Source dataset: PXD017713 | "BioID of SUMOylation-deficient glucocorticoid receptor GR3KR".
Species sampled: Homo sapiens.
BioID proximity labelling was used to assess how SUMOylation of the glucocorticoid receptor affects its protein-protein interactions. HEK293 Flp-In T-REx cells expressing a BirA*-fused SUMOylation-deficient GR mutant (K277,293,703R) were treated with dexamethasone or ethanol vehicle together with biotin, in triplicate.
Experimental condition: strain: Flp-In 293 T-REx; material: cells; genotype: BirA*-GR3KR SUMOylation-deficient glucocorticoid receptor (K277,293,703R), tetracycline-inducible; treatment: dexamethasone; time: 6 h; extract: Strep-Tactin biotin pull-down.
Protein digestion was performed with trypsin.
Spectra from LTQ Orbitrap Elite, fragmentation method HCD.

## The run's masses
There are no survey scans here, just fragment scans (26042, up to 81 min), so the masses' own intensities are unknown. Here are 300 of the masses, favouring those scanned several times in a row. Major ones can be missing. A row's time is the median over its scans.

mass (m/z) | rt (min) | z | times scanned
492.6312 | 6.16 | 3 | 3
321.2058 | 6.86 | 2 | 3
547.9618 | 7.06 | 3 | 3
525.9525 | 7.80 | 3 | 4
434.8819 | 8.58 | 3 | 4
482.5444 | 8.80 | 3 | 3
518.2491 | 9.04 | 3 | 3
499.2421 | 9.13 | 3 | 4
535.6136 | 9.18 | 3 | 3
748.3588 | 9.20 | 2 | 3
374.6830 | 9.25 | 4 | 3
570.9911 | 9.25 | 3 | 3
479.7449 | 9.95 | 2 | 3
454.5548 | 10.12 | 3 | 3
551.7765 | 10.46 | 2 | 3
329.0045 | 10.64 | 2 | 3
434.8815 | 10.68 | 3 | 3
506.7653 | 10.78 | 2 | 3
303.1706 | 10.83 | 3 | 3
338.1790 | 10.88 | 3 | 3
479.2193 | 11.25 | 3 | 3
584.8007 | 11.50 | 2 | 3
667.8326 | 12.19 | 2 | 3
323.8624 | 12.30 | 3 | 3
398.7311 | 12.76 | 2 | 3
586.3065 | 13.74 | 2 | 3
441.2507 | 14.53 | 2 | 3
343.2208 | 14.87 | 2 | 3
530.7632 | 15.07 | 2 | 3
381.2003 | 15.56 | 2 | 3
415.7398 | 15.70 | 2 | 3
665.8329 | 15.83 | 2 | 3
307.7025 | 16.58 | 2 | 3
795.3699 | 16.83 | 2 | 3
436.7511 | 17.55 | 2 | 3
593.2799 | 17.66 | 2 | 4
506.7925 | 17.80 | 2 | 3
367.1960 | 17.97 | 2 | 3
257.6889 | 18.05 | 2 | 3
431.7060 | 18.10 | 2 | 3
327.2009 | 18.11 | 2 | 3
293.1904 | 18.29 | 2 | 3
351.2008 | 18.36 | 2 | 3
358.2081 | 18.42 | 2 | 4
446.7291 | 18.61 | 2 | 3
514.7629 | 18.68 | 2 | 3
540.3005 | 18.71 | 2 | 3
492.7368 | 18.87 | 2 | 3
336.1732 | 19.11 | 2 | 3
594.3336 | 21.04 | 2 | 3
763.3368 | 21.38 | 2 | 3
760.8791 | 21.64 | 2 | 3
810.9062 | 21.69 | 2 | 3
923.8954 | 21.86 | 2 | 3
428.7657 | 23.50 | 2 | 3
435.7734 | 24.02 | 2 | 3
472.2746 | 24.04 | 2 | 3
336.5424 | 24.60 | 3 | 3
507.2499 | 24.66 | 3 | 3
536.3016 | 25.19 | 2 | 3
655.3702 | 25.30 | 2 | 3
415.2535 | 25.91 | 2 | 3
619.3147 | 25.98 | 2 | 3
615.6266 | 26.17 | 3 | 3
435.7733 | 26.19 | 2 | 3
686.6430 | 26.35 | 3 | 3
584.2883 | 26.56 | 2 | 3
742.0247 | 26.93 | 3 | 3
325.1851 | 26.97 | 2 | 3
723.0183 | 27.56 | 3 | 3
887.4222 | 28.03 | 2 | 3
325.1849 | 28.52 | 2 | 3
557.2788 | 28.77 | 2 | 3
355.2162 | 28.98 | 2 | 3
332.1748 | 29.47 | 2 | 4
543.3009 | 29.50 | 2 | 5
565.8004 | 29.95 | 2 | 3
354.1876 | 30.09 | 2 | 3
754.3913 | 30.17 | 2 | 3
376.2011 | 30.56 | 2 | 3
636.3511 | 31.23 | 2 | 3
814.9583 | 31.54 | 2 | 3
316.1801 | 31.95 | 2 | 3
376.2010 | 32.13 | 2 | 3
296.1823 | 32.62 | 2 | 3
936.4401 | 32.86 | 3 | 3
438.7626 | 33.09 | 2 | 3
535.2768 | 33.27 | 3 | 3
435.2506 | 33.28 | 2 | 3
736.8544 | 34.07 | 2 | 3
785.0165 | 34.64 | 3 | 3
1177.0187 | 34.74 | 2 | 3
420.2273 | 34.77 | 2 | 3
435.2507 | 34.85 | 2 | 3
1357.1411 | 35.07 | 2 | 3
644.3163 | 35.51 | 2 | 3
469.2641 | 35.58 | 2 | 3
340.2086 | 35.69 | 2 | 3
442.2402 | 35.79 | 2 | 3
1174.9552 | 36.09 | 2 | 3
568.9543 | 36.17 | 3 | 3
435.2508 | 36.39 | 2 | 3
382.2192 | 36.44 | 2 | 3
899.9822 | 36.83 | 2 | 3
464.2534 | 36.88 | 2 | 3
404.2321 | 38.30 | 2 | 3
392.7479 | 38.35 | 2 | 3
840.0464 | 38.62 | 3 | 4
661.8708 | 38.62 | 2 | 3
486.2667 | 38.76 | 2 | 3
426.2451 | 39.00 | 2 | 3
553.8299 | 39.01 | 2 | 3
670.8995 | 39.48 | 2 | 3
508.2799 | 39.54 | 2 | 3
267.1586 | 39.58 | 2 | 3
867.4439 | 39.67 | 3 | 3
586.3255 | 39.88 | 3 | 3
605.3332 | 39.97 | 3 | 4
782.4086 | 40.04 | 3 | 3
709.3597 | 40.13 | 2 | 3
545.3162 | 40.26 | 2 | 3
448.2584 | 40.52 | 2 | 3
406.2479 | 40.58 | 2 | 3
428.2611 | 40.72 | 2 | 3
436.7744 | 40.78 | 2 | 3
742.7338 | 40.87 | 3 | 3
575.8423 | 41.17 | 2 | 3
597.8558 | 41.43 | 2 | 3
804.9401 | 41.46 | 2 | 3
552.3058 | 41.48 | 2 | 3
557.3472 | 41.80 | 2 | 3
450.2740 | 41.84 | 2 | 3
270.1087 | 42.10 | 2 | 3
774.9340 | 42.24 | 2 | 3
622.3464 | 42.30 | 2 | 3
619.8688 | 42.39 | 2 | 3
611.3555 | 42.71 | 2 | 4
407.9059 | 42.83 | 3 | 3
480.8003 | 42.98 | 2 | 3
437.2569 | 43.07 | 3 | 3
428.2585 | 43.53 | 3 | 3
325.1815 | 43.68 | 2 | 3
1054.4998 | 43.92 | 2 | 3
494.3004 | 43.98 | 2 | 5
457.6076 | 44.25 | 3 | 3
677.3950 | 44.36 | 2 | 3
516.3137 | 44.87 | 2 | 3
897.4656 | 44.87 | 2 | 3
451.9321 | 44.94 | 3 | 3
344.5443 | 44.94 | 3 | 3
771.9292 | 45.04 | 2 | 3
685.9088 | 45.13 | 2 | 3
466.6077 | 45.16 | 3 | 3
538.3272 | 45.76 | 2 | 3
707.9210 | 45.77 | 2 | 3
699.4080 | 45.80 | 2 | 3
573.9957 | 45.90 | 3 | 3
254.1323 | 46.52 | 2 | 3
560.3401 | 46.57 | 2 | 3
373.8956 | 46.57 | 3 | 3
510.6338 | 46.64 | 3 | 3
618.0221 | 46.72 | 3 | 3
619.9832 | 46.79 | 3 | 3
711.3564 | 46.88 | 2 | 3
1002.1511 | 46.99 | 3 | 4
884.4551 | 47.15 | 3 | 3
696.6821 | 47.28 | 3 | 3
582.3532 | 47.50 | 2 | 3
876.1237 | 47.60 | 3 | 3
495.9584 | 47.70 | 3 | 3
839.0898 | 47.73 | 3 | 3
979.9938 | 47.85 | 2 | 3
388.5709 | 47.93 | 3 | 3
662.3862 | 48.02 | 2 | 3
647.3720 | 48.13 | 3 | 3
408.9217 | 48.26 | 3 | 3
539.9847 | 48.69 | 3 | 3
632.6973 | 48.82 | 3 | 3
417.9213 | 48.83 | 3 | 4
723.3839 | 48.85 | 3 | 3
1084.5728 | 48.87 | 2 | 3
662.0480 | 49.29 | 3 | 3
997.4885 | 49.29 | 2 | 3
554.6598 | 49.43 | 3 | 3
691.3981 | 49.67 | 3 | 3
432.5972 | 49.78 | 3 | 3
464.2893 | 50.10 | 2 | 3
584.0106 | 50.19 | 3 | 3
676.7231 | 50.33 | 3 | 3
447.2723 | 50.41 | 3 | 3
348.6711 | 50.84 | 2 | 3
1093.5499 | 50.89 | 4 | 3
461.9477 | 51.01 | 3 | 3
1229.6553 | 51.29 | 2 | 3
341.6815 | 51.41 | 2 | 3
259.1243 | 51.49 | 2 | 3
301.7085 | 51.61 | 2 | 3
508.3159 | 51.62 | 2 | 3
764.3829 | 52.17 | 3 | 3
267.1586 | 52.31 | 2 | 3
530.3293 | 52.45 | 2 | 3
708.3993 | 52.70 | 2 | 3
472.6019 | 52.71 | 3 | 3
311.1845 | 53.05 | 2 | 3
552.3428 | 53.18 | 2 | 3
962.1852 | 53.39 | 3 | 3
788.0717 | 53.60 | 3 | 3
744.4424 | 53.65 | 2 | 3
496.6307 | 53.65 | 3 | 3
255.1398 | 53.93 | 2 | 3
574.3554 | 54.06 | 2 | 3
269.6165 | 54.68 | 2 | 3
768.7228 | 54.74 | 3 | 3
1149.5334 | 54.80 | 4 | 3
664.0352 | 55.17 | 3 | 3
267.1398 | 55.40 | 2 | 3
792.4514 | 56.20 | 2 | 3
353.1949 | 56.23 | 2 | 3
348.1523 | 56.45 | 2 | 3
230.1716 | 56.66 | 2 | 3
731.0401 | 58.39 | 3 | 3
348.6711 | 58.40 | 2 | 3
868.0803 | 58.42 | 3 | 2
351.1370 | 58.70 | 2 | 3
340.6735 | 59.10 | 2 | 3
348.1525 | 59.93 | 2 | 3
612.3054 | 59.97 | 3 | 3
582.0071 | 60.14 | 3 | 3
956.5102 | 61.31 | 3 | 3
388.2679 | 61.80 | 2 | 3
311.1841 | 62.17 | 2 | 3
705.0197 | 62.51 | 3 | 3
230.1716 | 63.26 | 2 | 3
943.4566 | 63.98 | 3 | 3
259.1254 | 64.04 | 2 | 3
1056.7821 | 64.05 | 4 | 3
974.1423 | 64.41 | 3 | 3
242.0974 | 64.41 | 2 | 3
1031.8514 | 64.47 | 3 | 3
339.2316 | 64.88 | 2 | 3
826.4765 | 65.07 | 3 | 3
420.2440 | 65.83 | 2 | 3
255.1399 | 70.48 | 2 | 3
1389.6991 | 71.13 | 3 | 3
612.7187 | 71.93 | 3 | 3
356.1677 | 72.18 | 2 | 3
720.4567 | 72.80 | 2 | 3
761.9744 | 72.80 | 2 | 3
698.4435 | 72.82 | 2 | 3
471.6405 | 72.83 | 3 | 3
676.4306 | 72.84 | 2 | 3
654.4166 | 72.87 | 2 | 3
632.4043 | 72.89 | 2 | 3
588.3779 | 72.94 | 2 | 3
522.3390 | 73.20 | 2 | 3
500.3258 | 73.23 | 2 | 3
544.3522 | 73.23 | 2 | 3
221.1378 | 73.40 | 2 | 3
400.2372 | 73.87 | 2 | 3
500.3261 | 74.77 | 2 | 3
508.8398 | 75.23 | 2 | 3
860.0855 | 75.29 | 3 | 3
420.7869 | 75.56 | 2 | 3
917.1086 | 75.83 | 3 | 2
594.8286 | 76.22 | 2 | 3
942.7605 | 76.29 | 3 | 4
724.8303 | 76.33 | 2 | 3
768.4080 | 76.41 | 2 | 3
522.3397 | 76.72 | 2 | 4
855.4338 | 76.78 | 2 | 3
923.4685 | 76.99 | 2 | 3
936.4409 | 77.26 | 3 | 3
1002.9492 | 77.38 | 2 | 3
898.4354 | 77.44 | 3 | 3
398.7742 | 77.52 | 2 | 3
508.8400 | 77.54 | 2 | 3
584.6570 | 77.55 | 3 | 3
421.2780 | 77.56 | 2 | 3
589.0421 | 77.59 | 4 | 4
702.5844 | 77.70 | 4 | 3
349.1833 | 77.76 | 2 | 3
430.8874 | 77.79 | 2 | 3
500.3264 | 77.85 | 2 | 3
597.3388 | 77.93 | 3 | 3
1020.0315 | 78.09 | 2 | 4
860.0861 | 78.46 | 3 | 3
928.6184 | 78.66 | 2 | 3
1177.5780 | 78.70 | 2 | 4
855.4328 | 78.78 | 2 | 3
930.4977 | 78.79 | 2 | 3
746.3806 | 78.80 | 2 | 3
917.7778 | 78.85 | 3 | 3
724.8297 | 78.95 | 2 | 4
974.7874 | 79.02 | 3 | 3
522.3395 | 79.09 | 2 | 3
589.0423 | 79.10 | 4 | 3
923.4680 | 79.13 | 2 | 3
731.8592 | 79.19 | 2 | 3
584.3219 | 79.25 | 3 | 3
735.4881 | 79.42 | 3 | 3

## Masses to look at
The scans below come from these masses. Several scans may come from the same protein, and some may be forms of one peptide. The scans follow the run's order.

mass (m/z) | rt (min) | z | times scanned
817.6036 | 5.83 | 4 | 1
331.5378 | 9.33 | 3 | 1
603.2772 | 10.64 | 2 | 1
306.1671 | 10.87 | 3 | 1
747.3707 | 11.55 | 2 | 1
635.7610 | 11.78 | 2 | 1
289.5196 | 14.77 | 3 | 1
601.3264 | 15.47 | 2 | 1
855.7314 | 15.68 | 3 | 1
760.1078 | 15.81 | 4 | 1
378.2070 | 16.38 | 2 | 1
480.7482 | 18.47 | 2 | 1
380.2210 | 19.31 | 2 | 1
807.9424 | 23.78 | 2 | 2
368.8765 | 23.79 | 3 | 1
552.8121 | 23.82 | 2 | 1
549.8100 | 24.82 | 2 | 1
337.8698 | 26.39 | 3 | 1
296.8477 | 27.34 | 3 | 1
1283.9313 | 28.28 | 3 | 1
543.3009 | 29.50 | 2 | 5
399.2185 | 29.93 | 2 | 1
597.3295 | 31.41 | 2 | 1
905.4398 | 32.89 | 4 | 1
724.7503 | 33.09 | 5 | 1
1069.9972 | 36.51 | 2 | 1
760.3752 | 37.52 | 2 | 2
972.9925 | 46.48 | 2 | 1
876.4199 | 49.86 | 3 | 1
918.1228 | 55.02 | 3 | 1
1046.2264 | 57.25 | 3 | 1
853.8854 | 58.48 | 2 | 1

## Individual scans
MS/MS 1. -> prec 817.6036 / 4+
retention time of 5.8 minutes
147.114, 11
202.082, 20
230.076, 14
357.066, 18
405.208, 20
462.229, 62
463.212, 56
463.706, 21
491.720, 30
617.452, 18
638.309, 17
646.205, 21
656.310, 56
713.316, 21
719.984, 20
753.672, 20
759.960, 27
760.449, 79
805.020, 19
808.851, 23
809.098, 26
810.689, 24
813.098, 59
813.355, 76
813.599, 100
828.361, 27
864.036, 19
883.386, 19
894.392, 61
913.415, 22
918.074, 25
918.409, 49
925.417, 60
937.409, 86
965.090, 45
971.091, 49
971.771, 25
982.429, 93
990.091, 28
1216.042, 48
Identified fragments:
* 147.114 = y1+
* 202.082 = a2+
* 230.076 = b2+
* 405.208 = y5+
* 462.229 = y6+
* 463.212 = y11++
* 491.720 = y12++
* 638.309 = y8-H2O+
* 656.310 = y8+
* 713.316 = y18++
* 719.984 = b26+++
* 810.689 = y30+++
* 813.098 = parent-H2O++++
* 813.355 = parent-NH3++++
* 813.599 = parent-NH3++++ isotope
* 828.361 = y10+
* 894.392 = y33+++
* 918.074 = y34+++
* 918.409 = y34+++ isotope
* 925.417 = y11+
* 982.429 = y12+
ID: (+57.02)-DGQGTAGGHGSGGGQRPGGGHGSGGGQGPGDGHGSGGGK (35%); other (65%)
From: Insulin receptor substrate 4 (IRS4, O14654), if the peptide is right

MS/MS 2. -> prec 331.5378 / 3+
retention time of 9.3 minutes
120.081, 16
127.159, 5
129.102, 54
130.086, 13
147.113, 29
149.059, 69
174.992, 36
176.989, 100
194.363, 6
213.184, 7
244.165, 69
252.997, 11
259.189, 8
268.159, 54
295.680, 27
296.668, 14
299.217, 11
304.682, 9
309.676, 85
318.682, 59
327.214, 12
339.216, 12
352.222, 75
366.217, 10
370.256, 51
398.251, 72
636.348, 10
Identified fragments:
* 129.102 = y1-H2O+
* 130.086 = y1-NH3+
* 147.113 = y1+
* 244.165 = y2+
* 268.159 = b5++
* 299.217 = a3+
* 309.676 = b6-H2O++
* 318.682 = b6++
* 327.214 = b3+
* 366.217 = b7-H2O++
* 370.256 = a4+
* 398.251 = b4+
ID: RAVAHTLPK (99%)
From: Pogo transposable element with ZNF domain (POGZ, Q7Z3K3)

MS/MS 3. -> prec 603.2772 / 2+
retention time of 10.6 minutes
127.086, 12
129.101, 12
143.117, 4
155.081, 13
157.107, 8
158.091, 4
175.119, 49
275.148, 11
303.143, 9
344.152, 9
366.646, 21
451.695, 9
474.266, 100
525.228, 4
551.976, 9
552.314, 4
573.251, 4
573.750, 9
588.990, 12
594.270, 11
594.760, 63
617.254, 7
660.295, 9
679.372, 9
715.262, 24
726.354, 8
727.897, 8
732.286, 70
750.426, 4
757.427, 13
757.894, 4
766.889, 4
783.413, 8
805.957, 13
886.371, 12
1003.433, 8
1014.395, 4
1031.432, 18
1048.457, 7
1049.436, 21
Identified fragments:
* 157.107 = y1-H2O+
* 158.091 = y1-NH3+
* 175.119 = y1+
* 303.143 = b2-NH3+
* 344.152 = y3-NH3+
* 366.646 = b5++
* 451.695 = b7++
* 474.266 = y4+
* 525.228 = y8++
* 594.270 = parent-H2O++
* 594.760 = parent-NH3++
* 617.254 = b4+
* 715.262 = b5-NH3+
* 726.354 = y6+
* 732.286 = b5+
* 886.371 = y7+
* 1003.433 = a8+
* 1014.395 = b8-NH3+
* 1031.432 = b8+
* 1049.436 = y8+
ID: RYC(+57.02)HDLGER (99%)
From: Myb-binding protein 1A (MYBBP1A, Q9BQG0)

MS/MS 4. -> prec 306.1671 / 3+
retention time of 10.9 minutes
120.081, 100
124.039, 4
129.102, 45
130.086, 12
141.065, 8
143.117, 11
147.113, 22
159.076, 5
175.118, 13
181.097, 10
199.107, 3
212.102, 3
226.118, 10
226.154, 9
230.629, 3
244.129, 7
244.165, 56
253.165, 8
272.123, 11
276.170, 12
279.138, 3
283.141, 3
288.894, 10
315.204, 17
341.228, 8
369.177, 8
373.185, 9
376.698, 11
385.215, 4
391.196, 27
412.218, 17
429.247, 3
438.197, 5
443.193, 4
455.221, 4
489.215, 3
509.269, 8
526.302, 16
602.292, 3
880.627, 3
Identified fragments:
* 120.081 = imm F
* 129.102 = y1-H2O+
* 130.086 = y1-NH3+
* 147.113 = y1+
* 212.102 = internal PN
* 226.154 = y2-H2O+
* 244.129 = internal KD
* 244.165 = y2+
* 276.170 = b2+
* 283.141 = internal PNA
* 315.204 = y3+
* 373.185 = b3-H2O+
* 376.698 = y7-NH3++
* 385.215 = y7++
* 391.196 = b3+
* 412.218 = y4-NH3+
* 429.247 = y4+
* 455.221 = internal KDPN
* 509.269 = y5-NH3+
* 526.302 = y5+
* 602.292 = b5+
ID: FKDPNAPK (99%)
From: High mobility group protein B1 (HMGB1, P09429) (or a close relative)

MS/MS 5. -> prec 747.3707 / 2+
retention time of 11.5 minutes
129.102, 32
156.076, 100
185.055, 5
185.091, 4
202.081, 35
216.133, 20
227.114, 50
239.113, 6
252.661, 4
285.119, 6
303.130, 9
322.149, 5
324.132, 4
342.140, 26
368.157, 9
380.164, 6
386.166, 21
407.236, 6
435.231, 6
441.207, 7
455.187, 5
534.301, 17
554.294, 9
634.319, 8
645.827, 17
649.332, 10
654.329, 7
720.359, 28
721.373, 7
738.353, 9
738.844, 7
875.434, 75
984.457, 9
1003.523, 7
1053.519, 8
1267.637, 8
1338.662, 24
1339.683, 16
Identified fragments:
* 156.076 = y1+
* 185.055 = b2-NH3+
* 185.091 = internal PS
* 202.081 = b2+
* 216.133 = internal SK
* 227.114 = y2+
* 285.119 = b3-H2O+
* 303.130 = b3+
* 322.149 = internal PSH
* 324.132 = y3-H2O+
* 342.140 = y3+
* 386.166 = b4-H2O+
* 435.231 = internal PSHL
* 441.207 = y4+
* 534.301 = internal PSHLV
* 554.294 = y5+
* 634.319 = b12++
* 649.332 = internal PSHLVD
* 738.353 = parent-H2O++
* 875.434 = y8+
* 1003.523 = y9+
* 1053.519 = b10+
* 1267.637 = b12+
* 1338.662 = b13+
ID: SNTTSKPSHLVDAH (99%)
From: Histone-binding protein RBBP7 (RBBP7, Q16576)

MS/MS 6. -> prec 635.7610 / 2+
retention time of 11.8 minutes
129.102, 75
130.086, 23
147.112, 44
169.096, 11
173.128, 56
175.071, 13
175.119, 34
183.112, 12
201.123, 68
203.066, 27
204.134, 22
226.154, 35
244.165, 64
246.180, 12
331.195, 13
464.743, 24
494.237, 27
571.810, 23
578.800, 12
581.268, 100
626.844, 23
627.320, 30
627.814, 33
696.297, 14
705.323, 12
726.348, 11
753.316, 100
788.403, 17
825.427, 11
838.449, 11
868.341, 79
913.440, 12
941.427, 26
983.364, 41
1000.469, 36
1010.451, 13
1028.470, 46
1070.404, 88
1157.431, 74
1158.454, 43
Identified fragments:
* 173.128 = a2+
* 175.071 = internal SS
* 175.119 = y1+
* 183.112 = b2-H2O+
* 201.123 = b2+
* 203.066 = internal SD
* 494.237 = y4+
* 581.268 = y5+
* 696.297 = y6+
* 753.316 = y7+
* 868.341 = y8+
* 983.364 = y9+
* 1070.404 = y10+
* 1157.431 = y11+
ID: LSSDDGDSSTMR (99%)
From: Nipped-B-like protein (NIPBL, Q6KC79)

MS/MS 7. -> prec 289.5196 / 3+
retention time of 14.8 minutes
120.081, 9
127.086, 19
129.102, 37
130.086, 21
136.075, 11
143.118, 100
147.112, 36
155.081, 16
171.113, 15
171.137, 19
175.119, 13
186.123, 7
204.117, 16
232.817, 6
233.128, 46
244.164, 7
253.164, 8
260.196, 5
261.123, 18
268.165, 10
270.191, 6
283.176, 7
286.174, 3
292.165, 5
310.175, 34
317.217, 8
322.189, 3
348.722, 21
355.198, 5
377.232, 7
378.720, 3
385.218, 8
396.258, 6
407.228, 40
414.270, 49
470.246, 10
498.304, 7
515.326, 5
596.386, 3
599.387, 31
Identified fragments:
* 127.086 = internal GP-CO
* 129.102 = y1-H2O+
* 130.086 = y1-NH3+
* 143.118 = a2+
* 147.112 = y1+
* 155.081 = internal GP
* 171.113 = b2+
* 186.123 = internal GK
* 232.817 = y7+++
* 260.196 = y2+
* 268.165 = b3+
* 283.176 = internal PGK
* 317.217 = y3+
* 348.722 = y7++
* 377.232 = y8++
* 396.258 = y4-H2O+
* 414.270 = y4+
* 599.387 = y6+
ID: LGPGKPGLK (99%)
From: Survival motor neuron protein (SMN1, Q16637)

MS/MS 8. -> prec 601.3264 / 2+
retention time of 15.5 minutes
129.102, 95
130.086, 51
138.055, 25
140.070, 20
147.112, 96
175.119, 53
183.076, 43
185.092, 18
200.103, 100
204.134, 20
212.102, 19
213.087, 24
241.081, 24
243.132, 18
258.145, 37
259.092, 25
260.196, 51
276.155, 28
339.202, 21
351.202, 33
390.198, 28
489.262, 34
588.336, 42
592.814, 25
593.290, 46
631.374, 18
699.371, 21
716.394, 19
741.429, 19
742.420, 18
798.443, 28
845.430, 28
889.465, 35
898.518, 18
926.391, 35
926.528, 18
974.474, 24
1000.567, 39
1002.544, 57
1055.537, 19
Identified fragments:
* 129.102 = y1-H2O+
* 130.086 = y1-NH3+
* 147.112 = y1+
* 183.076 = b2-NH3+
* 200.103 = b2+
* 241.081 = internal EE-H2O
* 243.132 = internal IE
* 258.145 = y2-H2O+
* 259.092 = internal EE
* 276.155 = y2+
* 390.198 = y3+
* 592.814 = parent-NH3++
* 631.374 = y5+
* 889.465 = y7+
* 1002.544 = y8+
* 1055.537 = b9+
ID: AQIEELKNEK (99%)
From: Cyclic AMP-dependent transcription factor ATF-3 (ATF3, P18847)
Probable co-eluting peptide: QTEEQVNDLK, 2+, precursor 602.30. Ions: y2+ 260.196, y5+ 588.336, y6+ 716.394, y7+ 845.430, y8+ 974.474

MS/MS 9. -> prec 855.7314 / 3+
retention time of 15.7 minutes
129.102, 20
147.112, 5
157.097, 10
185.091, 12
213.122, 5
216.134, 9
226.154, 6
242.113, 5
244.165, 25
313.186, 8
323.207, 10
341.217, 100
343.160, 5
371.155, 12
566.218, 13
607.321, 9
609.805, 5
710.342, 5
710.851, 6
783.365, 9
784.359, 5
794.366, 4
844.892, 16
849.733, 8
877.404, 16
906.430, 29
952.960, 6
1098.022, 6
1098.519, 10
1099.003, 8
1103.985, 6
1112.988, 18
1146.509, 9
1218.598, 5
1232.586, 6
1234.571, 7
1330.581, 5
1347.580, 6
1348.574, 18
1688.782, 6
Identified fragments:
* 129.102 = y1-H2O+
* 147.112 = y1+
* 157.097 = a2+
* 185.091 = b2+
* 216.134 = internal SK
* 226.154 = y2-H2O+
* 242.113 = b3+
* 244.165 = y2+
* 313.186 = internal SKP
* 323.207 = y3-H2O+
* 341.217 = y3+
* 343.160 = a4+
* 371.155 = b4+
* 566.218 = internal PSDHE
* 607.321 = y5+
* 609.805 = y11++
* 710.342 = y14++
* 794.366 = y24+++
* 844.892 = y17++
* 849.733 = parent-H2O+++
* 877.404 = b9+
* 906.430 = y8+
* 1098.022 = y22++
* 1098.519 = y22++ isotope
* 1103.985 = b23-H2O++
* 1112.988 = b23++
* 1146.509 = b12+
* 1218.598 = y11+
* 1234.571 = y25++
* 1347.580 = b15+
* 1688.782 = y17+
ID: PSGEGSFSKPGDGGSPSKPSDHEPPK (90%)
From: Insulin receptor substrate 4 (IRS4, O14654)

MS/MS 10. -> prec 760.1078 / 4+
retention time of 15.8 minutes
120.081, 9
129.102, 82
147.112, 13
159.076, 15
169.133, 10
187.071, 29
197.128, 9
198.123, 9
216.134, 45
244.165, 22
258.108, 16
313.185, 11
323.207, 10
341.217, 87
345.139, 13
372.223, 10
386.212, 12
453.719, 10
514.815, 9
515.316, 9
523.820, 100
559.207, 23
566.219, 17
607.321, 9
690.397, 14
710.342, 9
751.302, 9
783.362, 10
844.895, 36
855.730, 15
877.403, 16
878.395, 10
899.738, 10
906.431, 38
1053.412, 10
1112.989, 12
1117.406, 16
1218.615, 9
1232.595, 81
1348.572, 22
Against scan 9, the neutral mass is about 472.23 Da heavier. Recurring here: that scan's y1+, y2+, y3+, y5+, y8+, y11+, y14++ and y17++.
Identified fragments:
* 120.081 = imm F
* 129.102 = y1-H2O+
* 147.112 = y1+
* 159.076 = a2+
* 187.071 = b2+
* 244.165 = y2+
* 258.108 = b3+
* 313.185 = internal SKP
* 323.207 = y3-H2O+
* 341.217 = y3+
* 345.139 = b4+
* 453.719 = y8++
* 566.219 = internal PSDHE
* 607.321 = y5+
* 710.342 = y14++
* 844.895 = y17++
* 855.730 = y26+++
* 899.738 = b28+++
* 906.431 = y8+
* 1218.615 = y11+
ID: DAASKPSGEGSFSKPGDGGSPSKPSDHEPPK (90%)
From: Insulin receptor substrate 4 (IRS4, O14654)

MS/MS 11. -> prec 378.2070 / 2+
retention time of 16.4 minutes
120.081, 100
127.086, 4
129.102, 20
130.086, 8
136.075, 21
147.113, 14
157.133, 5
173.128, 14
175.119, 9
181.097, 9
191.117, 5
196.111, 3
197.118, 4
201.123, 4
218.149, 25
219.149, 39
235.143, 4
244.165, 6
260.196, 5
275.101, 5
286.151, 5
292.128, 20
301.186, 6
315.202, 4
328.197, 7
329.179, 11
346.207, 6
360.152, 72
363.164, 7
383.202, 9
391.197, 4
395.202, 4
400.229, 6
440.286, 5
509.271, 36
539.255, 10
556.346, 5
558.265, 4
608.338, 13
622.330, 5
Identified fragments: none made
ID: none found

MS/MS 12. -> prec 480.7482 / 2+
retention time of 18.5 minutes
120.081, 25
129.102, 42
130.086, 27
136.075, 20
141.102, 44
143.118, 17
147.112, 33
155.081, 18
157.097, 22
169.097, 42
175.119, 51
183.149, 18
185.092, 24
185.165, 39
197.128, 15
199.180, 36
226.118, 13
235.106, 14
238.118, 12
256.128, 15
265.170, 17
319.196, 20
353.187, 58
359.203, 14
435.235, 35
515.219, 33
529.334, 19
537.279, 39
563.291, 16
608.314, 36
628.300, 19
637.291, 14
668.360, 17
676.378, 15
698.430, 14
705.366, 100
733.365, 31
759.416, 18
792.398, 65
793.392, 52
Identified fragments:
* 120.081 = imm F
* 141.102 = a2+
* 157.097 = internal PS-CO
* 169.097 = b2+
* 175.119 = y1+
* 185.092 = internal PS
* 235.106 = internal SF
* 238.118 = b3-H2O+
* 256.128 = b3+
* 537.279 = y4+
* 608.314 = y5+
* 705.366 = y6+
* 792.398 = y7+
ID: APSPASFQR (99%)
From: AT-rich interactive domain-containing protein 1B (ARID1B, Q8NFD5)

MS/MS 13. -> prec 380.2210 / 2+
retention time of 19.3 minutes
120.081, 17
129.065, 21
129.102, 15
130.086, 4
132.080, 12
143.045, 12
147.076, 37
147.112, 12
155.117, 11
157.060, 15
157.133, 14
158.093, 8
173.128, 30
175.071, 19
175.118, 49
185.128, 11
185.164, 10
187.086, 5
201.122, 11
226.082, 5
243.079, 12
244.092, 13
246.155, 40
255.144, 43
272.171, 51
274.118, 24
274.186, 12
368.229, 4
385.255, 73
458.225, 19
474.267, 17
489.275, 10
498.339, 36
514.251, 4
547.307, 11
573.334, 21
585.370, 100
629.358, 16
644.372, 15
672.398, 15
Identified fragments:
* 147.076 = a2+
* 157.060 = b2-H2O+
* 158.093 = y1-NH3+
* 173.128 = internal SI-CO
* 175.071 = b2+
* 175.118 = y1+
* 201.122 = internal SI
* 244.092 = b3-H2O+
* 255.144 = y2-NH3+
* 272.171 = y2+
* 368.229 = y3-NH3+
* 385.255 = y3+
* 498.339 = y4+
* 585.370 = y5+
* 672.398 = y6+
ID: SSSILPR (99%)
From: Pogo transposable element with ZNF domain (POGZ, Q7Z3K3)

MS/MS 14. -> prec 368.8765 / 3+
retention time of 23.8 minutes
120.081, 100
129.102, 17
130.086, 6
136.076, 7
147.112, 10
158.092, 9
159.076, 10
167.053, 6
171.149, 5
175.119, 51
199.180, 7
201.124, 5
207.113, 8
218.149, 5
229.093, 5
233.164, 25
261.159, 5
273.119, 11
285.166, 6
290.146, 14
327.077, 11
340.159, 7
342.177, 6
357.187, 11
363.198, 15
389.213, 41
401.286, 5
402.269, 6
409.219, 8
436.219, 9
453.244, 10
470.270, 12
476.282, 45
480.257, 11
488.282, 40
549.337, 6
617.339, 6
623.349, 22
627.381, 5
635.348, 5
Identified fragments:
* 120.081 = imm F
* 158.092 = y1-NH3+
* 175.119 = y1+
* 229.093 = internal NN
* 233.164 = internal LF-CO
* 261.159 = internal LF
* 273.119 = y2-NH3+
* 290.146 = y2+
* 340.159 = b3-NH3+
* 342.177 = internal NNL
* 357.187 = b3+
* 363.198 = parent-NH3+++
* 389.213 = y3+
* 453.244 = b4-NH3+
* 470.270 = b4+
* 488.282 = y4+
* 617.339 = b5+
* 635.348 = y5+
ID: KNNLFVVDR (99%)
From: AT-rich interactive domain-containing protein 1B (ARID1B, Q8NFD5)

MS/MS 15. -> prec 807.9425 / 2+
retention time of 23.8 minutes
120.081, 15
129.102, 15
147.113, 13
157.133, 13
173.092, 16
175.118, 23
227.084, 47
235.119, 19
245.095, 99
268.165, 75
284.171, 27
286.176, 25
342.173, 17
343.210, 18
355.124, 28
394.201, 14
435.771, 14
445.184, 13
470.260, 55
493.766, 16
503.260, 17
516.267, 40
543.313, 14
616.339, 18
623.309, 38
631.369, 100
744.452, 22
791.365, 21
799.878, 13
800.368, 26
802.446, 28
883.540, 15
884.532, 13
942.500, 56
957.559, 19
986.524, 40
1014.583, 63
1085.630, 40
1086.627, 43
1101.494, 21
Identified fragments: none made
ID: none found

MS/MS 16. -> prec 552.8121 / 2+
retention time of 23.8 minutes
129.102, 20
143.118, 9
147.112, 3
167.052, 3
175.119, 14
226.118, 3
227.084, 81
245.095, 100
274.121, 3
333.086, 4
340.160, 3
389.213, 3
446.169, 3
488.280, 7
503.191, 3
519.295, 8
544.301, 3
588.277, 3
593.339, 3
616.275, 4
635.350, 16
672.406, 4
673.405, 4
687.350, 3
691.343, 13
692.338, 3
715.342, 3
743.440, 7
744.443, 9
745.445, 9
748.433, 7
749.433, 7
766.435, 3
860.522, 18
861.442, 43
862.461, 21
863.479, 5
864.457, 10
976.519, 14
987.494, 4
Same neutral mass as scan 14, in a different charge state and at about the same time. Shared peaks include that scan's y1+, y3+, y4+ and y5+.
Identified fragments:
* 175.119 = y1+
* 226.118 = b2-NH3+
* 340.160 = b3-NH3+
* 389.213 = y3+
* 488.280 = y4+
* 544.301 = parent-NH3++
* 635.350 = y5+
* 748.433 = y6+
* 976.519 = y8+
ID: KNNLFVVDR (90%)
From: AT-rich interactive domain-containing protein 1B (ARID1B, Q8NFD5)

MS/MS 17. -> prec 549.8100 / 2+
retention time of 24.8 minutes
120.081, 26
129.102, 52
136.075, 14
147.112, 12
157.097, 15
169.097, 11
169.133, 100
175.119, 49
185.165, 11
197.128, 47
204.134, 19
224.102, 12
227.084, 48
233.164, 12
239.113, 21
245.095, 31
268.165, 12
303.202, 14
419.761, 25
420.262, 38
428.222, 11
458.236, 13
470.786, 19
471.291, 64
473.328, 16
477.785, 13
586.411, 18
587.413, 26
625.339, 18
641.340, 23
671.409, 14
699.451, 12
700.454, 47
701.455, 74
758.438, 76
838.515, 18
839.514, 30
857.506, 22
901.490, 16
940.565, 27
Identified fragments:
* 129.102 = y1-H2O+
* 147.112 = y1+
* 204.134 = y2+
* 224.102 = b3-H2O+
* 268.165 = internal PAV
* 303.202 = y3+
* 471.291 = y5+
* 477.785 = y10++
* 671.409 = y7+
* 758.438 = y8+
* 857.506 = y9+
ID: GSPVSSLPAVGK (99%)
From: AT-rich interactive domain-containing protein 1B (ARID1B, Q8NFD5)

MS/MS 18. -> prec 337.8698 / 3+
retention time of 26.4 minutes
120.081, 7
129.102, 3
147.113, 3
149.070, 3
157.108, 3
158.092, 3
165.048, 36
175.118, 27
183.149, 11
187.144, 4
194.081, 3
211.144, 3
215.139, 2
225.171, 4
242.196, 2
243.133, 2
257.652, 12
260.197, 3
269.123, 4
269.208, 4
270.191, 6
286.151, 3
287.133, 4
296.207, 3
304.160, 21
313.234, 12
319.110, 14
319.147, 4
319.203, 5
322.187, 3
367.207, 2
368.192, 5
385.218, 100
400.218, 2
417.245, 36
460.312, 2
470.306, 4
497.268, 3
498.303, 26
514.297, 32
Identified fragments:
* 157.108 = y1-H2O+
* 158.092 = y1-NH3+
* 175.118 = y1+
* 183.149 = internal LP-CO
* 211.144 = internal LP
* 215.139 = internal IE-CO
* 242.196 = a2+
* 243.133 = internal IE
* 257.652 = y4++
* 270.191 = b2+
* 286.151 = y2-H2O+
* 287.133 = y2-NH3+
* 304.160 = y2+
* 367.207 = b3-H2O+
* 368.192 = b3-NH3+
* 385.218 = b3+
* 400.218 = y3-NH3+
* 417.245 = y3+
* 470.306 = a4+
* 497.268 = y4-NH3+
* 498.303 = b4+
* 514.297 = y4+
ID: RLDLPIER (99%)
From: CTP synthase 1 (CTPS1, P17812)

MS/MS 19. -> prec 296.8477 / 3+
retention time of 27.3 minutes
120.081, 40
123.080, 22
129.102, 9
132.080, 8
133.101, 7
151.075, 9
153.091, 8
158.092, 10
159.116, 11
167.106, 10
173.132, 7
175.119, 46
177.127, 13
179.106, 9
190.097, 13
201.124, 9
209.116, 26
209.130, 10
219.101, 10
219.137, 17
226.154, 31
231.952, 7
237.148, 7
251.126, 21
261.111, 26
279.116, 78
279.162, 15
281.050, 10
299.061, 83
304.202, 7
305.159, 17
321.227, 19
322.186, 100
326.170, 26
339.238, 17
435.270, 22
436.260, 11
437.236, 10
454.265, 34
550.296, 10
Identified fragments:
* 120.081 = imm F
* 158.092 = y1-NH3+
* 175.119 = y1+
* 209.130 = b2-NH3+
* 226.154 = b2+
* 305.159 = y2-NH3+
* 321.227 = b3-H2O+
* 322.186 = y2+
* 326.170 = internal PLD
* 339.238 = b3+
* 435.270 = y3+
* 437.236 = b4-NH3+
* 454.265 = b4+
* 550.296 = y4+
ID: KPLDLFR (99%)
From: AT-rich interactive domain-containing protein 1B (ARID1B, Q8NFD5)

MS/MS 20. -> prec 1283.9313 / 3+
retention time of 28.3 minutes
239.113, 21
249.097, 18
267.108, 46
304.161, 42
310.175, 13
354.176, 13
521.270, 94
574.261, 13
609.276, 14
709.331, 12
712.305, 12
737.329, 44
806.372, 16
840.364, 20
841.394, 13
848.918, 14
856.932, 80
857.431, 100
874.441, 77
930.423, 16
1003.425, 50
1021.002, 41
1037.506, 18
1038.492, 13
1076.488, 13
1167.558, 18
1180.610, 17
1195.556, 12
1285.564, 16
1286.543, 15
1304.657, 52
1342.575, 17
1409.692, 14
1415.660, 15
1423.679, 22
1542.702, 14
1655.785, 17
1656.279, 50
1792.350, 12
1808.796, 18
Identified fragments:
* 239.113 = a2+
* 249.097 = b2-H2O+
* 267.108 = b2+
* 310.175 = y2+
* 354.176 = internal PQQ
* 521.270 = y4+
* 574.261 = internal PYGQQ
* 609.276 = internal PPYGGH
* 712.305 = b6+
* 737.329 = internal PYGQQY
* 840.364 = b7+
* 874.441 = y7+
* 1003.425 = b8+
* 1021.002 = y18++
* 1037.506 = y8+
* 1285.564 = b11+
* 1304.657 = y11+
* 1342.575 = b12+
* 1423.679 = y27++
* 1808.796 = b17+
ID: HEPYGQQYPGQGPPSGQPPYGGHQPGLYPQQPNYK with an M+1 precursor (90%)
From: AT-rich interactive domain-containing protein 1B (ARID1B, Q8NFD5)

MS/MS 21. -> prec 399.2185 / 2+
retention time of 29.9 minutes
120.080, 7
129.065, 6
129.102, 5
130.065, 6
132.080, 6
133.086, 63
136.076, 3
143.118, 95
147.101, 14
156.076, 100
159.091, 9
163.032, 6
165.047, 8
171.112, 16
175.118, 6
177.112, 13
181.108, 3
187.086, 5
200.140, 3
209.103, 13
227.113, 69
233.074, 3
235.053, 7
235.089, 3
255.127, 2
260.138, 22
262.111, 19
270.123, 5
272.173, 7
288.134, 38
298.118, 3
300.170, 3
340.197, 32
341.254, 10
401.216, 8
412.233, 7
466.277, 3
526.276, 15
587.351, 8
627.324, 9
Identified fragments:
* 143.118 = a2+
* 156.076 = y1+
* 159.091 = imm W
* 171.112 = b2+
* 209.103 = y2-H2O+
* 227.113 = y2+
* 260.138 = internal TW-CO
* 270.123 = internal TW-H2O
* 272.173 = internal WI-CO
* 288.134 = internal TW
* 300.170 = internal WI
* 340.197 = y3+
* 401.216 = internal LTW
* 526.276 = y4+
* 627.324 = y5+
ID: GLTWIAH (98%)
From: Pogo transposable element with ZNF domain (POGZ, Q7Z3K3)

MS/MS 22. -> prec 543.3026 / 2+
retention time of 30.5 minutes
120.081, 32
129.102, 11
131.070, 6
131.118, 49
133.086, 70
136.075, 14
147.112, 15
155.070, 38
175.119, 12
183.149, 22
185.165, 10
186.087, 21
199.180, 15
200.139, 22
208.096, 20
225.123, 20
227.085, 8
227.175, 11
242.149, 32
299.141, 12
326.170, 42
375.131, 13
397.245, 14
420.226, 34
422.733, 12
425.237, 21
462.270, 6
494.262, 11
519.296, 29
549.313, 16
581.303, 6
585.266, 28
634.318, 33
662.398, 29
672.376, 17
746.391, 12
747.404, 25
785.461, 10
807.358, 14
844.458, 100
Identified fragments:
* 129.102 = y1-H2O+
* 147.112 = y1+
* 225.123 = b2-NH3+
* 242.149 = b2+
* 326.170 = internal PLD
* 375.131 = internal DVC(+57.02)
* 420.226 = y3+
* 422.733 = y7++
* 425.237 = internal PLDV
* 519.296 = y4+
* 585.266 = internal PLDVC(+57.02)
* 634.318 = y5+
* 747.404 = y6+
* 844.458 = y7+
ID: IQPLDVC(+57.02)IK (99%)
From: Pogo transposable element with ZNF domain (POGZ, Q7Z3K3)

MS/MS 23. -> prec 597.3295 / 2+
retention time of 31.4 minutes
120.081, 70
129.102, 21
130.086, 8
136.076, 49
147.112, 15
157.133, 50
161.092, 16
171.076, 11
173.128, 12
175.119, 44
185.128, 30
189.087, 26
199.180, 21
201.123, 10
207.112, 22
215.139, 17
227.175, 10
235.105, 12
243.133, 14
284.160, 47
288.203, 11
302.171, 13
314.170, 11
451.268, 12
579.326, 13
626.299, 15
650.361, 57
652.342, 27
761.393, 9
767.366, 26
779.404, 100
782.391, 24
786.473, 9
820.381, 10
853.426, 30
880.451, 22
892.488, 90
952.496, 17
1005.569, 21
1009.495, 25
Identified fragments:
* 136.076 = imm Y
* 161.092 = a2+
* 171.076 = b2-H2O+
* 173.128 = internal SI-CO
* 175.119 = y1+
* 189.087 = b2+
* 199.180 = internal II-CO
* 201.123 = internal SI
* 215.139 = internal IE-CO
* 227.175 = internal II
* 243.133 = internal IE
* 284.160 = b3-H2O+
* 288.203 = y2+
* 302.171 = b3+
* 451.268 = y3+
* 579.326 = y4+
* 650.361 = y5+
* 761.393 = y6-H2O+
* 779.404 = y6+
* 892.488 = y7+
* 1005.569 = y8+
ID: TSIIEAQYLR (99%)
From: Protein RRP5 homolog (PDCD11, Q14690)
Probable co-eluting peptide: ALELDSNLYR, 2+, precursor 597.31. Ions: b2+ 185.128, b3+ 314.170, y5+ 652.342, y6+ 767.366, y7+ 880.451, y8+ 1009.495

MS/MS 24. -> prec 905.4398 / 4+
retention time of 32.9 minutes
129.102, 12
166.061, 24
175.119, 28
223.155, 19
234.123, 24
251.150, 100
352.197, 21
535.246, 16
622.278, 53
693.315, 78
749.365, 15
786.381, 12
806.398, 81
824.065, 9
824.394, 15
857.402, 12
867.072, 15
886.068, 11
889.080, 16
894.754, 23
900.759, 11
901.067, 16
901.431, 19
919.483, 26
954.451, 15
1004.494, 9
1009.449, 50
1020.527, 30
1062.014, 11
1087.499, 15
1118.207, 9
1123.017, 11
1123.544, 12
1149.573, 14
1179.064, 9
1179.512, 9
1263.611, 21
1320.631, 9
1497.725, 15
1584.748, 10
Identified fragments:
* 175.119 = y1+
* 223.155 = a2+
* 251.150 = b2+
* 352.197 = b3+
* 535.246 = y5+
* 622.278 = y6+
* 693.315 = y7+
* 749.365 = y14++
* 806.398 = y8+
* 824.065 = b20+++
* 824.394 = b20+++ isotope
* 867.072 = b21+++
* 900.759 = b22+++
* 919.483 = y9+
* 954.451 = y17++
* 1020.527 = y10+
* 1123.544 = y29+++
* 1149.573 = y11+
* 1263.611 = y12+
* 1497.725 = y14+
* 1584.748 = y15+
ID: LHTFESHKDEIFQVHWSPHNETILASSGTDR (90%)
From: Histone-binding protein RBBP7 (RBBP7, Q16576)

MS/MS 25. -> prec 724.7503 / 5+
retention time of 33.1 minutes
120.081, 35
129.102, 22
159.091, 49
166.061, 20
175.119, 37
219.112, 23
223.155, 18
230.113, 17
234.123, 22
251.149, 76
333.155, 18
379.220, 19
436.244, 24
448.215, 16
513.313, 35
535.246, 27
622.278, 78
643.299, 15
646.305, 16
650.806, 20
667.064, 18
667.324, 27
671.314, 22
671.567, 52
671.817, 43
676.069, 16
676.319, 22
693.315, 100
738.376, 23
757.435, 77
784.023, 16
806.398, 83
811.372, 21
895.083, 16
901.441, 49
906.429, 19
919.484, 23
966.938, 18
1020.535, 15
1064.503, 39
Identified fragments:
* 120.081 = imm F
* 159.091 = imm W
* 175.119 = y1+
* 223.155 = a2+
* 251.149 = b2+
* 448.215 = y4+
* 535.246 = y5+
* 622.278 = y6+
* 693.315 = y7+
* 806.398 = y8+
* 919.484 = y9+
* 1020.535 = y10+
ID: LHTFESHKDEIFQ(+0.98)VHWSPHNETILASSGTDR (30%); LHTFESHKDEIFQVHWSPHNETILASSGTDR with an M+1 precursor (30%); LHTFESHKDEIFQVHWSPHN(+0.98)ETILASSGTDR (25%); other (15%)
From: Histone-binding protein RBBP7 (RBBP7, Q16576), if the peptide is right

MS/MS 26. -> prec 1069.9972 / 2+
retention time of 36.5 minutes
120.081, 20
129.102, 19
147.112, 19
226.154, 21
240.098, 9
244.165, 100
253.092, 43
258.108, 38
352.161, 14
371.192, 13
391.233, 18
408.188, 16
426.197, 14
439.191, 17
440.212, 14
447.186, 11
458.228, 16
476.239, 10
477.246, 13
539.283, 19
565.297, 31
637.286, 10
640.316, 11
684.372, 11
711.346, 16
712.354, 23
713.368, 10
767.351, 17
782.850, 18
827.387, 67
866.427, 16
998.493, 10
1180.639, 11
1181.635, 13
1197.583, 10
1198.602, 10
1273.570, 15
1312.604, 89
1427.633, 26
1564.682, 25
Identified fragments:
* 120.081 = imm F
* 129.102 = y1-H2O+
* 147.112 = y1+
* 226.154 = y2-H2O+
* 244.165 = y2+
* 253.092 = internal HD
* 258.108 = b3-H2O+
* 352.161 = internal VHD
* 371.192 = b4-H2O+
* 391.233 = y3+
* 439.191 = internal SVHD
* 447.186 = internal DPFS
* 458.228 = b5-H2O+
* 476.239 = b5+
* 565.297 = y5+
* 637.286 = b12++
* 712.354 = b7+
* 767.351 = y7+
* 782.850 = y14++
* 827.387 = b8+
* 866.427 = y8+
* 1273.570 = b12+
* 1312.604 = y12+
* 1427.633 = y13+
* 1564.682 = y14+
ID: SSTISVHDPFSDVSDSSFPK (99%)
From: AT-rich interactive domain-containing protein 1B (ARID1B, Q8NFD5)

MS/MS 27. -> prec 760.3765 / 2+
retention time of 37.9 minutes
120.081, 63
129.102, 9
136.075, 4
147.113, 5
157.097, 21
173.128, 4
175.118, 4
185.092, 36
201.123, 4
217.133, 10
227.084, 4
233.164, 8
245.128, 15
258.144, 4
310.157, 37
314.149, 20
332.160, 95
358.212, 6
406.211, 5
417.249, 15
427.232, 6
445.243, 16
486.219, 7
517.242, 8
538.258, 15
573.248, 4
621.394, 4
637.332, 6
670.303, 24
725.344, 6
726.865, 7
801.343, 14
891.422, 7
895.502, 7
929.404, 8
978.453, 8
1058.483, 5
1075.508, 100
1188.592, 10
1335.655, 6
Identified fragments:
* 120.081 = imm F
* 129.102 = y1-H2O+
* 147.113 = y1+
* 157.097 = a2+
* 185.092 = b2+
* 217.133 = internal PF-CO
* 245.128 = internal PF
* 258.144 = y2-NH3+
* 314.149 = b3-H2O+
* 332.160 = b3+
* 358.212 = internal PFL
* 406.211 = y3+
* 417.249 = a4+
* 427.232 = b4-H2O+
* 445.243 = b4+
* 486.219 = internal MK(+226.08)
* 538.258 = y7++
* 573.248 = internal SMK(+226.08)
* 670.303 = internal PSMK(+226.08)
* 801.343 = internal PSMK(+226.08)M
* 891.422 = y5+
* 929.404 = internal PSMK(+226.08)MQ
* 978.453 = y6+
* 1058.483 = y7-NH3+
* 1075.508 = y7+
* 1188.592 = y8+
* 1335.655 = y9+
ID: SPFLPSMK(+226.08)MQK (90%)
From: AT-rich interactive domain-containing protein 1B (ARID1B, Q8NFD5)

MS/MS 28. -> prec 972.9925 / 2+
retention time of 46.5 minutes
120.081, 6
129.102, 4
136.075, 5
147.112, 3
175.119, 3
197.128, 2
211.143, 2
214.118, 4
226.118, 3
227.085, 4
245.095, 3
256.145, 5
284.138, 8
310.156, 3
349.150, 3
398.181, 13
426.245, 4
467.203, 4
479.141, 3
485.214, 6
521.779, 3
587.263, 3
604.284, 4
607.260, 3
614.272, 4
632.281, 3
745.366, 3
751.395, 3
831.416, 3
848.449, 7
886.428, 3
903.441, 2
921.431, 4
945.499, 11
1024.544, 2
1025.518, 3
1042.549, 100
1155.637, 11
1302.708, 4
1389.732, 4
Identified fragments:
* 120.081 = imm F
* 175.119 = y1+
* 211.143 = internal LP
* 256.145 = internal PW-CO
* 284.138 = internal PW
* 349.150 = internal NSF
* 398.181 = internal PWN
* 426.245 = y4+
* 485.214 = internal PWNS
* 521.779 = y10++
* 632.281 = internal PWNSF
* 745.366 = internal PWNSFL
* 751.395 = y7+
* 831.416 = y8-NH3+
* 848.449 = y8+
* 903.441 = b8+
* 945.499 = y9+
* 1025.518 = y10-NH3+
* 1042.549 = y10+
* 1155.637 = y11+
* 1302.708 = y12+
* 1389.732 = y13+
ID: SAPWNSFLPPPPPMPGPR (99%)
From: Survival motor neuron protein (SMN1, Q16637)

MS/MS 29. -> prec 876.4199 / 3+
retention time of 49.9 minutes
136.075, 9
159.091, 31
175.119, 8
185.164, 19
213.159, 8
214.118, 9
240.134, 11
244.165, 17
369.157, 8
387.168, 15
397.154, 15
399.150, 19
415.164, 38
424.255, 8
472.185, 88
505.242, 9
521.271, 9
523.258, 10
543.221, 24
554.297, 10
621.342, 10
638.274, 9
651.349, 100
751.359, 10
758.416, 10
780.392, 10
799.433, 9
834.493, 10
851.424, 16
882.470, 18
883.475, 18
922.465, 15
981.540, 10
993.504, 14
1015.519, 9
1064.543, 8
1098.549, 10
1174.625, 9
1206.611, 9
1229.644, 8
Identified fragments:
* 136.075 = imm Y
* 214.118 = internal AAA
* 240.134 = internal PAA
* 387.168 = a4+
* 397.154 = b4-H2O+
* 399.150 = internal PDGE
* 415.164 = b4+
* 424.255 = internal PAALA
* 472.185 = b5+
* 505.242 = internal PPFY
* 543.221 = b6+
* 554.297 = y4+
* 651.349 = y5+
* 780.392 = y6+
* 851.424 = y7+
* 922.465 = y8+
* 993.504 = y9+
* 1064.543 = y10+
* 1206.611 = y12+
ID: C(+39.99)GTLGAQPDGEPAALAAAAAAEPPFYK (35%); other (65%)
From: Insulin receptor substrate 4 (IRS4, O14654), if the peptide is right

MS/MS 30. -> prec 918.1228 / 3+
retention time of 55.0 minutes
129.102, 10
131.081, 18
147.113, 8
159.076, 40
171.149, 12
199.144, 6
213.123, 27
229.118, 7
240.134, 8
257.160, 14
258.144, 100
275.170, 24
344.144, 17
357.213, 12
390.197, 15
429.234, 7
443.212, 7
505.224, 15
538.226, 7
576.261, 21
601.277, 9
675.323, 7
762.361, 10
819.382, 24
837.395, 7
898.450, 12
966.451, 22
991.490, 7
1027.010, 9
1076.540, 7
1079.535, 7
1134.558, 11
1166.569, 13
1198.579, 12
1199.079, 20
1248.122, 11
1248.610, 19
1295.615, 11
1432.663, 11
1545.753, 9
Identified fragments:
* 129.102 = y1-H2O+
* 131.081 = a2+
* 147.113 = y1+
* 159.076 = b2+
* 171.149 = internal VV-CO
* 199.144 = internal VV
* 229.118 = internal VE
* 240.134 = b3-H2O+
* 257.160 = y2-H2O+
* 258.144 = b3+
* 275.170 = y2+
* 344.144 = internal VED
* 357.213 = b4+
* 390.197 = y3+
* 443.212 = internal VVED
* 505.224 = y4+
* 576.261 = y5+
* 601.277 = b6+
* 675.323 = y6+
* 762.361 = y7+
* 819.382 = y8+
* 898.450 = y16++
* 966.451 = y9+
* 991.490 = y17++
* 1027.010 = y18++
* 1076.540 = y19++
* 1079.535 = y10+
* 1166.569 = y11+
* 1198.579 = y21++
* 1199.079 = y21++ isotope
* 1248.122 = y22++
* 1295.615 = y12+
* 1432.663 = y13+
* 1545.753 = y14+
ID: SAVVEDVAWHLLHESLFGSVADDQK (99%)
From: Histone-binding protein RBBP7 (RBBP7, Q16576)

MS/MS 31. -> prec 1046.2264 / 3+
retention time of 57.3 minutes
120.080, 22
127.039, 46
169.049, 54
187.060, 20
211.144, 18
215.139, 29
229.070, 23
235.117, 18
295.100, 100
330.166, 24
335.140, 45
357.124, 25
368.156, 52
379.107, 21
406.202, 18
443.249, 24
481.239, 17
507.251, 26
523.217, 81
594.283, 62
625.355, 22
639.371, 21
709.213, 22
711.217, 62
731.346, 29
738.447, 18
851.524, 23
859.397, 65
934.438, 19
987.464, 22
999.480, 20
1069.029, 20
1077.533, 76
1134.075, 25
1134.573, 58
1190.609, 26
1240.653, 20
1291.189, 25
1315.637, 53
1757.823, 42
Identified fragments:
* 215.139 = b2+
* 330.166 = internal TLD
* 406.202 = y4+
* 443.249 = b4+
* 507.251 = y5+
* 594.283 = y6+
* 639.371 = b6-H2O+
* 731.346 = y7+
* 738.447 = b7-H2O+
* 851.524 = b8-H2O+
* 859.397 = y9+
* 934.438 = y18-NH3++
* 987.464 = y10+
* 999.480 = y19++
* 1069.029 = y21-NH3++
* 1077.533 = y21++
* 1134.075 = y22++
* 1134.573 = y22++ isotope
* 1190.609 = y23++
* 1315.637 = y13+
ID: LTLDLTVLLGVLQGQQQSLQQGAHSTGSSR with an M+1 precursor (45%); LTLDLTVLLGVLQGQ(+0.98)QQSLQQGAHSTGSSR (15%); LTLDLTVLLGVLQGQQQ(+0.98)SLQQGAHSTGSSR (10%); LTLDLTVLLGVLQGQQ(+0.98)QSLQQGAHSTGSSR (10%); other (20%)
From: Myb-binding protein 1A (MYBBP1A, Q9BQG0)

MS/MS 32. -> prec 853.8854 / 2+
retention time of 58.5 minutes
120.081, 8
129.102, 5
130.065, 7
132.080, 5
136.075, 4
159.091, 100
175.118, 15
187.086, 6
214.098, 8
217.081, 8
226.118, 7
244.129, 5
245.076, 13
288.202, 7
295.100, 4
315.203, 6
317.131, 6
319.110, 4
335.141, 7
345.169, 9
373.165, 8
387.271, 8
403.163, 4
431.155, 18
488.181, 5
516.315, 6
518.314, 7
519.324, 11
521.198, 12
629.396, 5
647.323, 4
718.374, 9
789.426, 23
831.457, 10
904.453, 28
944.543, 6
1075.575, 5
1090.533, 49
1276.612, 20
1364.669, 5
Identified fragments:
* 159.091 = imm W
* 175.118 = y1+
* 217.081 = a2+
* 245.076 = b2+
* 288.202 = y2+
* 345.169 = internal WW-CO
* 373.165 = internal WW
* 387.271 = y3+
* 403.163 = a3+
* 431.155 = b3+
* 516.315 = y4+
* 629.396 = y5+
* 789.426 = y6+
* 904.453 = y7+
* 1090.533 = y8+
* 1276.612 = y9+
ID: DEWWWDC(+57.02)LEVLR (99%)
From: AT-rich interactive domain-containing protein 1B (ARID1B, Q8NFD5)
Probable co-eluting peptide: VSGVEC(+57.02)MIIANDATVK, 2+, precursor 853.92. Ions: b3+ 244.129, y7+ 718.374, y8+ 831.457, y9+ 944.543, y10+ 1075.575

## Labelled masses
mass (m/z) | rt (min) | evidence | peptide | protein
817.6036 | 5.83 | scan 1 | (+57.02)-DGQGTAGGHGSGGGQRPGGGHGSGGGQGPGDGHGSGGGK (only a guess) | IRS4, if the peptide is right
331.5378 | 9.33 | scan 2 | RAVAHTLPK | POGZ
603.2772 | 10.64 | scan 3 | RYC(+57.02)HDLGER | MYBBP1A
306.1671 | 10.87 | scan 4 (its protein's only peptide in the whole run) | FKDPNAPK | HMGB1 (or a close relative) (rests on one peptide)
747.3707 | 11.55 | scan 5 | SNTTSKPSHLVDAH | RBBP7
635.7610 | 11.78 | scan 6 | LSSDDGDSSTMR | NIPBL
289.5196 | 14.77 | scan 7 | LGPGKPGLK | SMN1
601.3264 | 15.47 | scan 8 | AQIEELKNEK | ATF3
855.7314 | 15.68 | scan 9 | PSGEGSFSKPGDGGSPSKPSDHEPPK | IRS4
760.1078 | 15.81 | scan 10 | DAASKPSGEGSFSKPGDGGSPSKPSDHEPPK | IRS4
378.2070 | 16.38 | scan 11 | unknown | -
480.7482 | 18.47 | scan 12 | APSPASFQR | ARID1B
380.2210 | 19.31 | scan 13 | SSSILPR | POGZ
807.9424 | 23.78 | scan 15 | unknown | -
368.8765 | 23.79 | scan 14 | KNNLFVVDR | ARID1B
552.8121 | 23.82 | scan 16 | KNNLFVVDR | ARID1B
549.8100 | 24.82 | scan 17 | GSPVSSLPAVGK | ARID1B
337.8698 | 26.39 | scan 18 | RLDLPIER | CTPS1
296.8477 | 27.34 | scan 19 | KPLDLFR | ARID1B
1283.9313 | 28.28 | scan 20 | HEPYGQQYPGQGPPSGQPPYGGHQPGLYPQQPNYK with an M+1 precursor | ARID1B
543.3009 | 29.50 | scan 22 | IQPLDVC(+57.02)IK | POGZ
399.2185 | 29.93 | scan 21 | GLTWIAH | POGZ
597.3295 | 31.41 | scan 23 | TSIIEAQYLR | PDCD11
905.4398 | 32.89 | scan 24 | LHTFESHKDEIFQVHWSPHNETILASSGTDR | RBBP7
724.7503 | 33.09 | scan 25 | LHTFESHKDEIFQ(+0.98)VHWSPHNETILASSGTDR (only a guess) | RBBP7, if the peptide is right
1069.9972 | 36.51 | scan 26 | SSTISVHDPFSDVSDSSFPK | ARID1B
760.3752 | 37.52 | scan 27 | SPFLPSMK(+226.08)MQK | ARID1B
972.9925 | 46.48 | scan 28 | SAPWNSFLPPPPPMPGPR | SMN1
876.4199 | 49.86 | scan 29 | C(+39.99)GTLGAQPDGEPAALAAAAAAEPPFYK (only a guess) | IRS4, if the peptide is right
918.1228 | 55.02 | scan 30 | SAVVEDVAWHLLHESLFGSVADDQK | RBBP7
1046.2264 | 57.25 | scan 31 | LTLDLTVLLGVLQGQQQSLQQGAHSTGSSR with an M+1 precursor (modification uncertain) | MYBBP1A
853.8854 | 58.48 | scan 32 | DEWWWDC(+57.02)LEVLR | ARID1B

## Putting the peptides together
- Scans 2, 13, 21 and 22: 4 peptides of Pogo transposable element with ZNF domain (POGZ, Q7Z3K3). These scans cover residues 842-855, 1087-1095 and 1261-1269 of its 1410 residues.
- Scans 3 and 31: 2 peptides of Myb-binding protein 1A (MYBBP1A, Q9BQG0). These scans cover residues 888-896 and 1101-1130 of its 1328 residues.
- Scans 5, 24 and 30: 3 peptides of Histone-binding protein RBBP7 (RBBP7, Q16576). These scans cover residues 226-250, 258-271 and 309-339 of its 425 residues. Scan 25 may belong here too.
- Scans 7 and 28: 2 peptides of Survival motor neuron protein (SMN1, Q16637). These scans cover residues 187-213 of its 294 residues.
- Scans 9 and 10: 2 peptides of Insulin receptor substrate 4 (IRS4, O14654). These scans cover residues 853-883 of its 1257 residues. Scans 1 and 29 may belong here too.
- Scans 12, 14, 16, 17, 19, 20, 26, 27 and 32: 8 peptides of AT-rich interactive domain-containing protein 1B (ARID1B, Q8NFD5). These scans cover residues 1154-1172, 1301-1320, 1409-1443, 1623-1631, 1642-1652, 1864-1872 and 2080-2091 of its 2319 residues.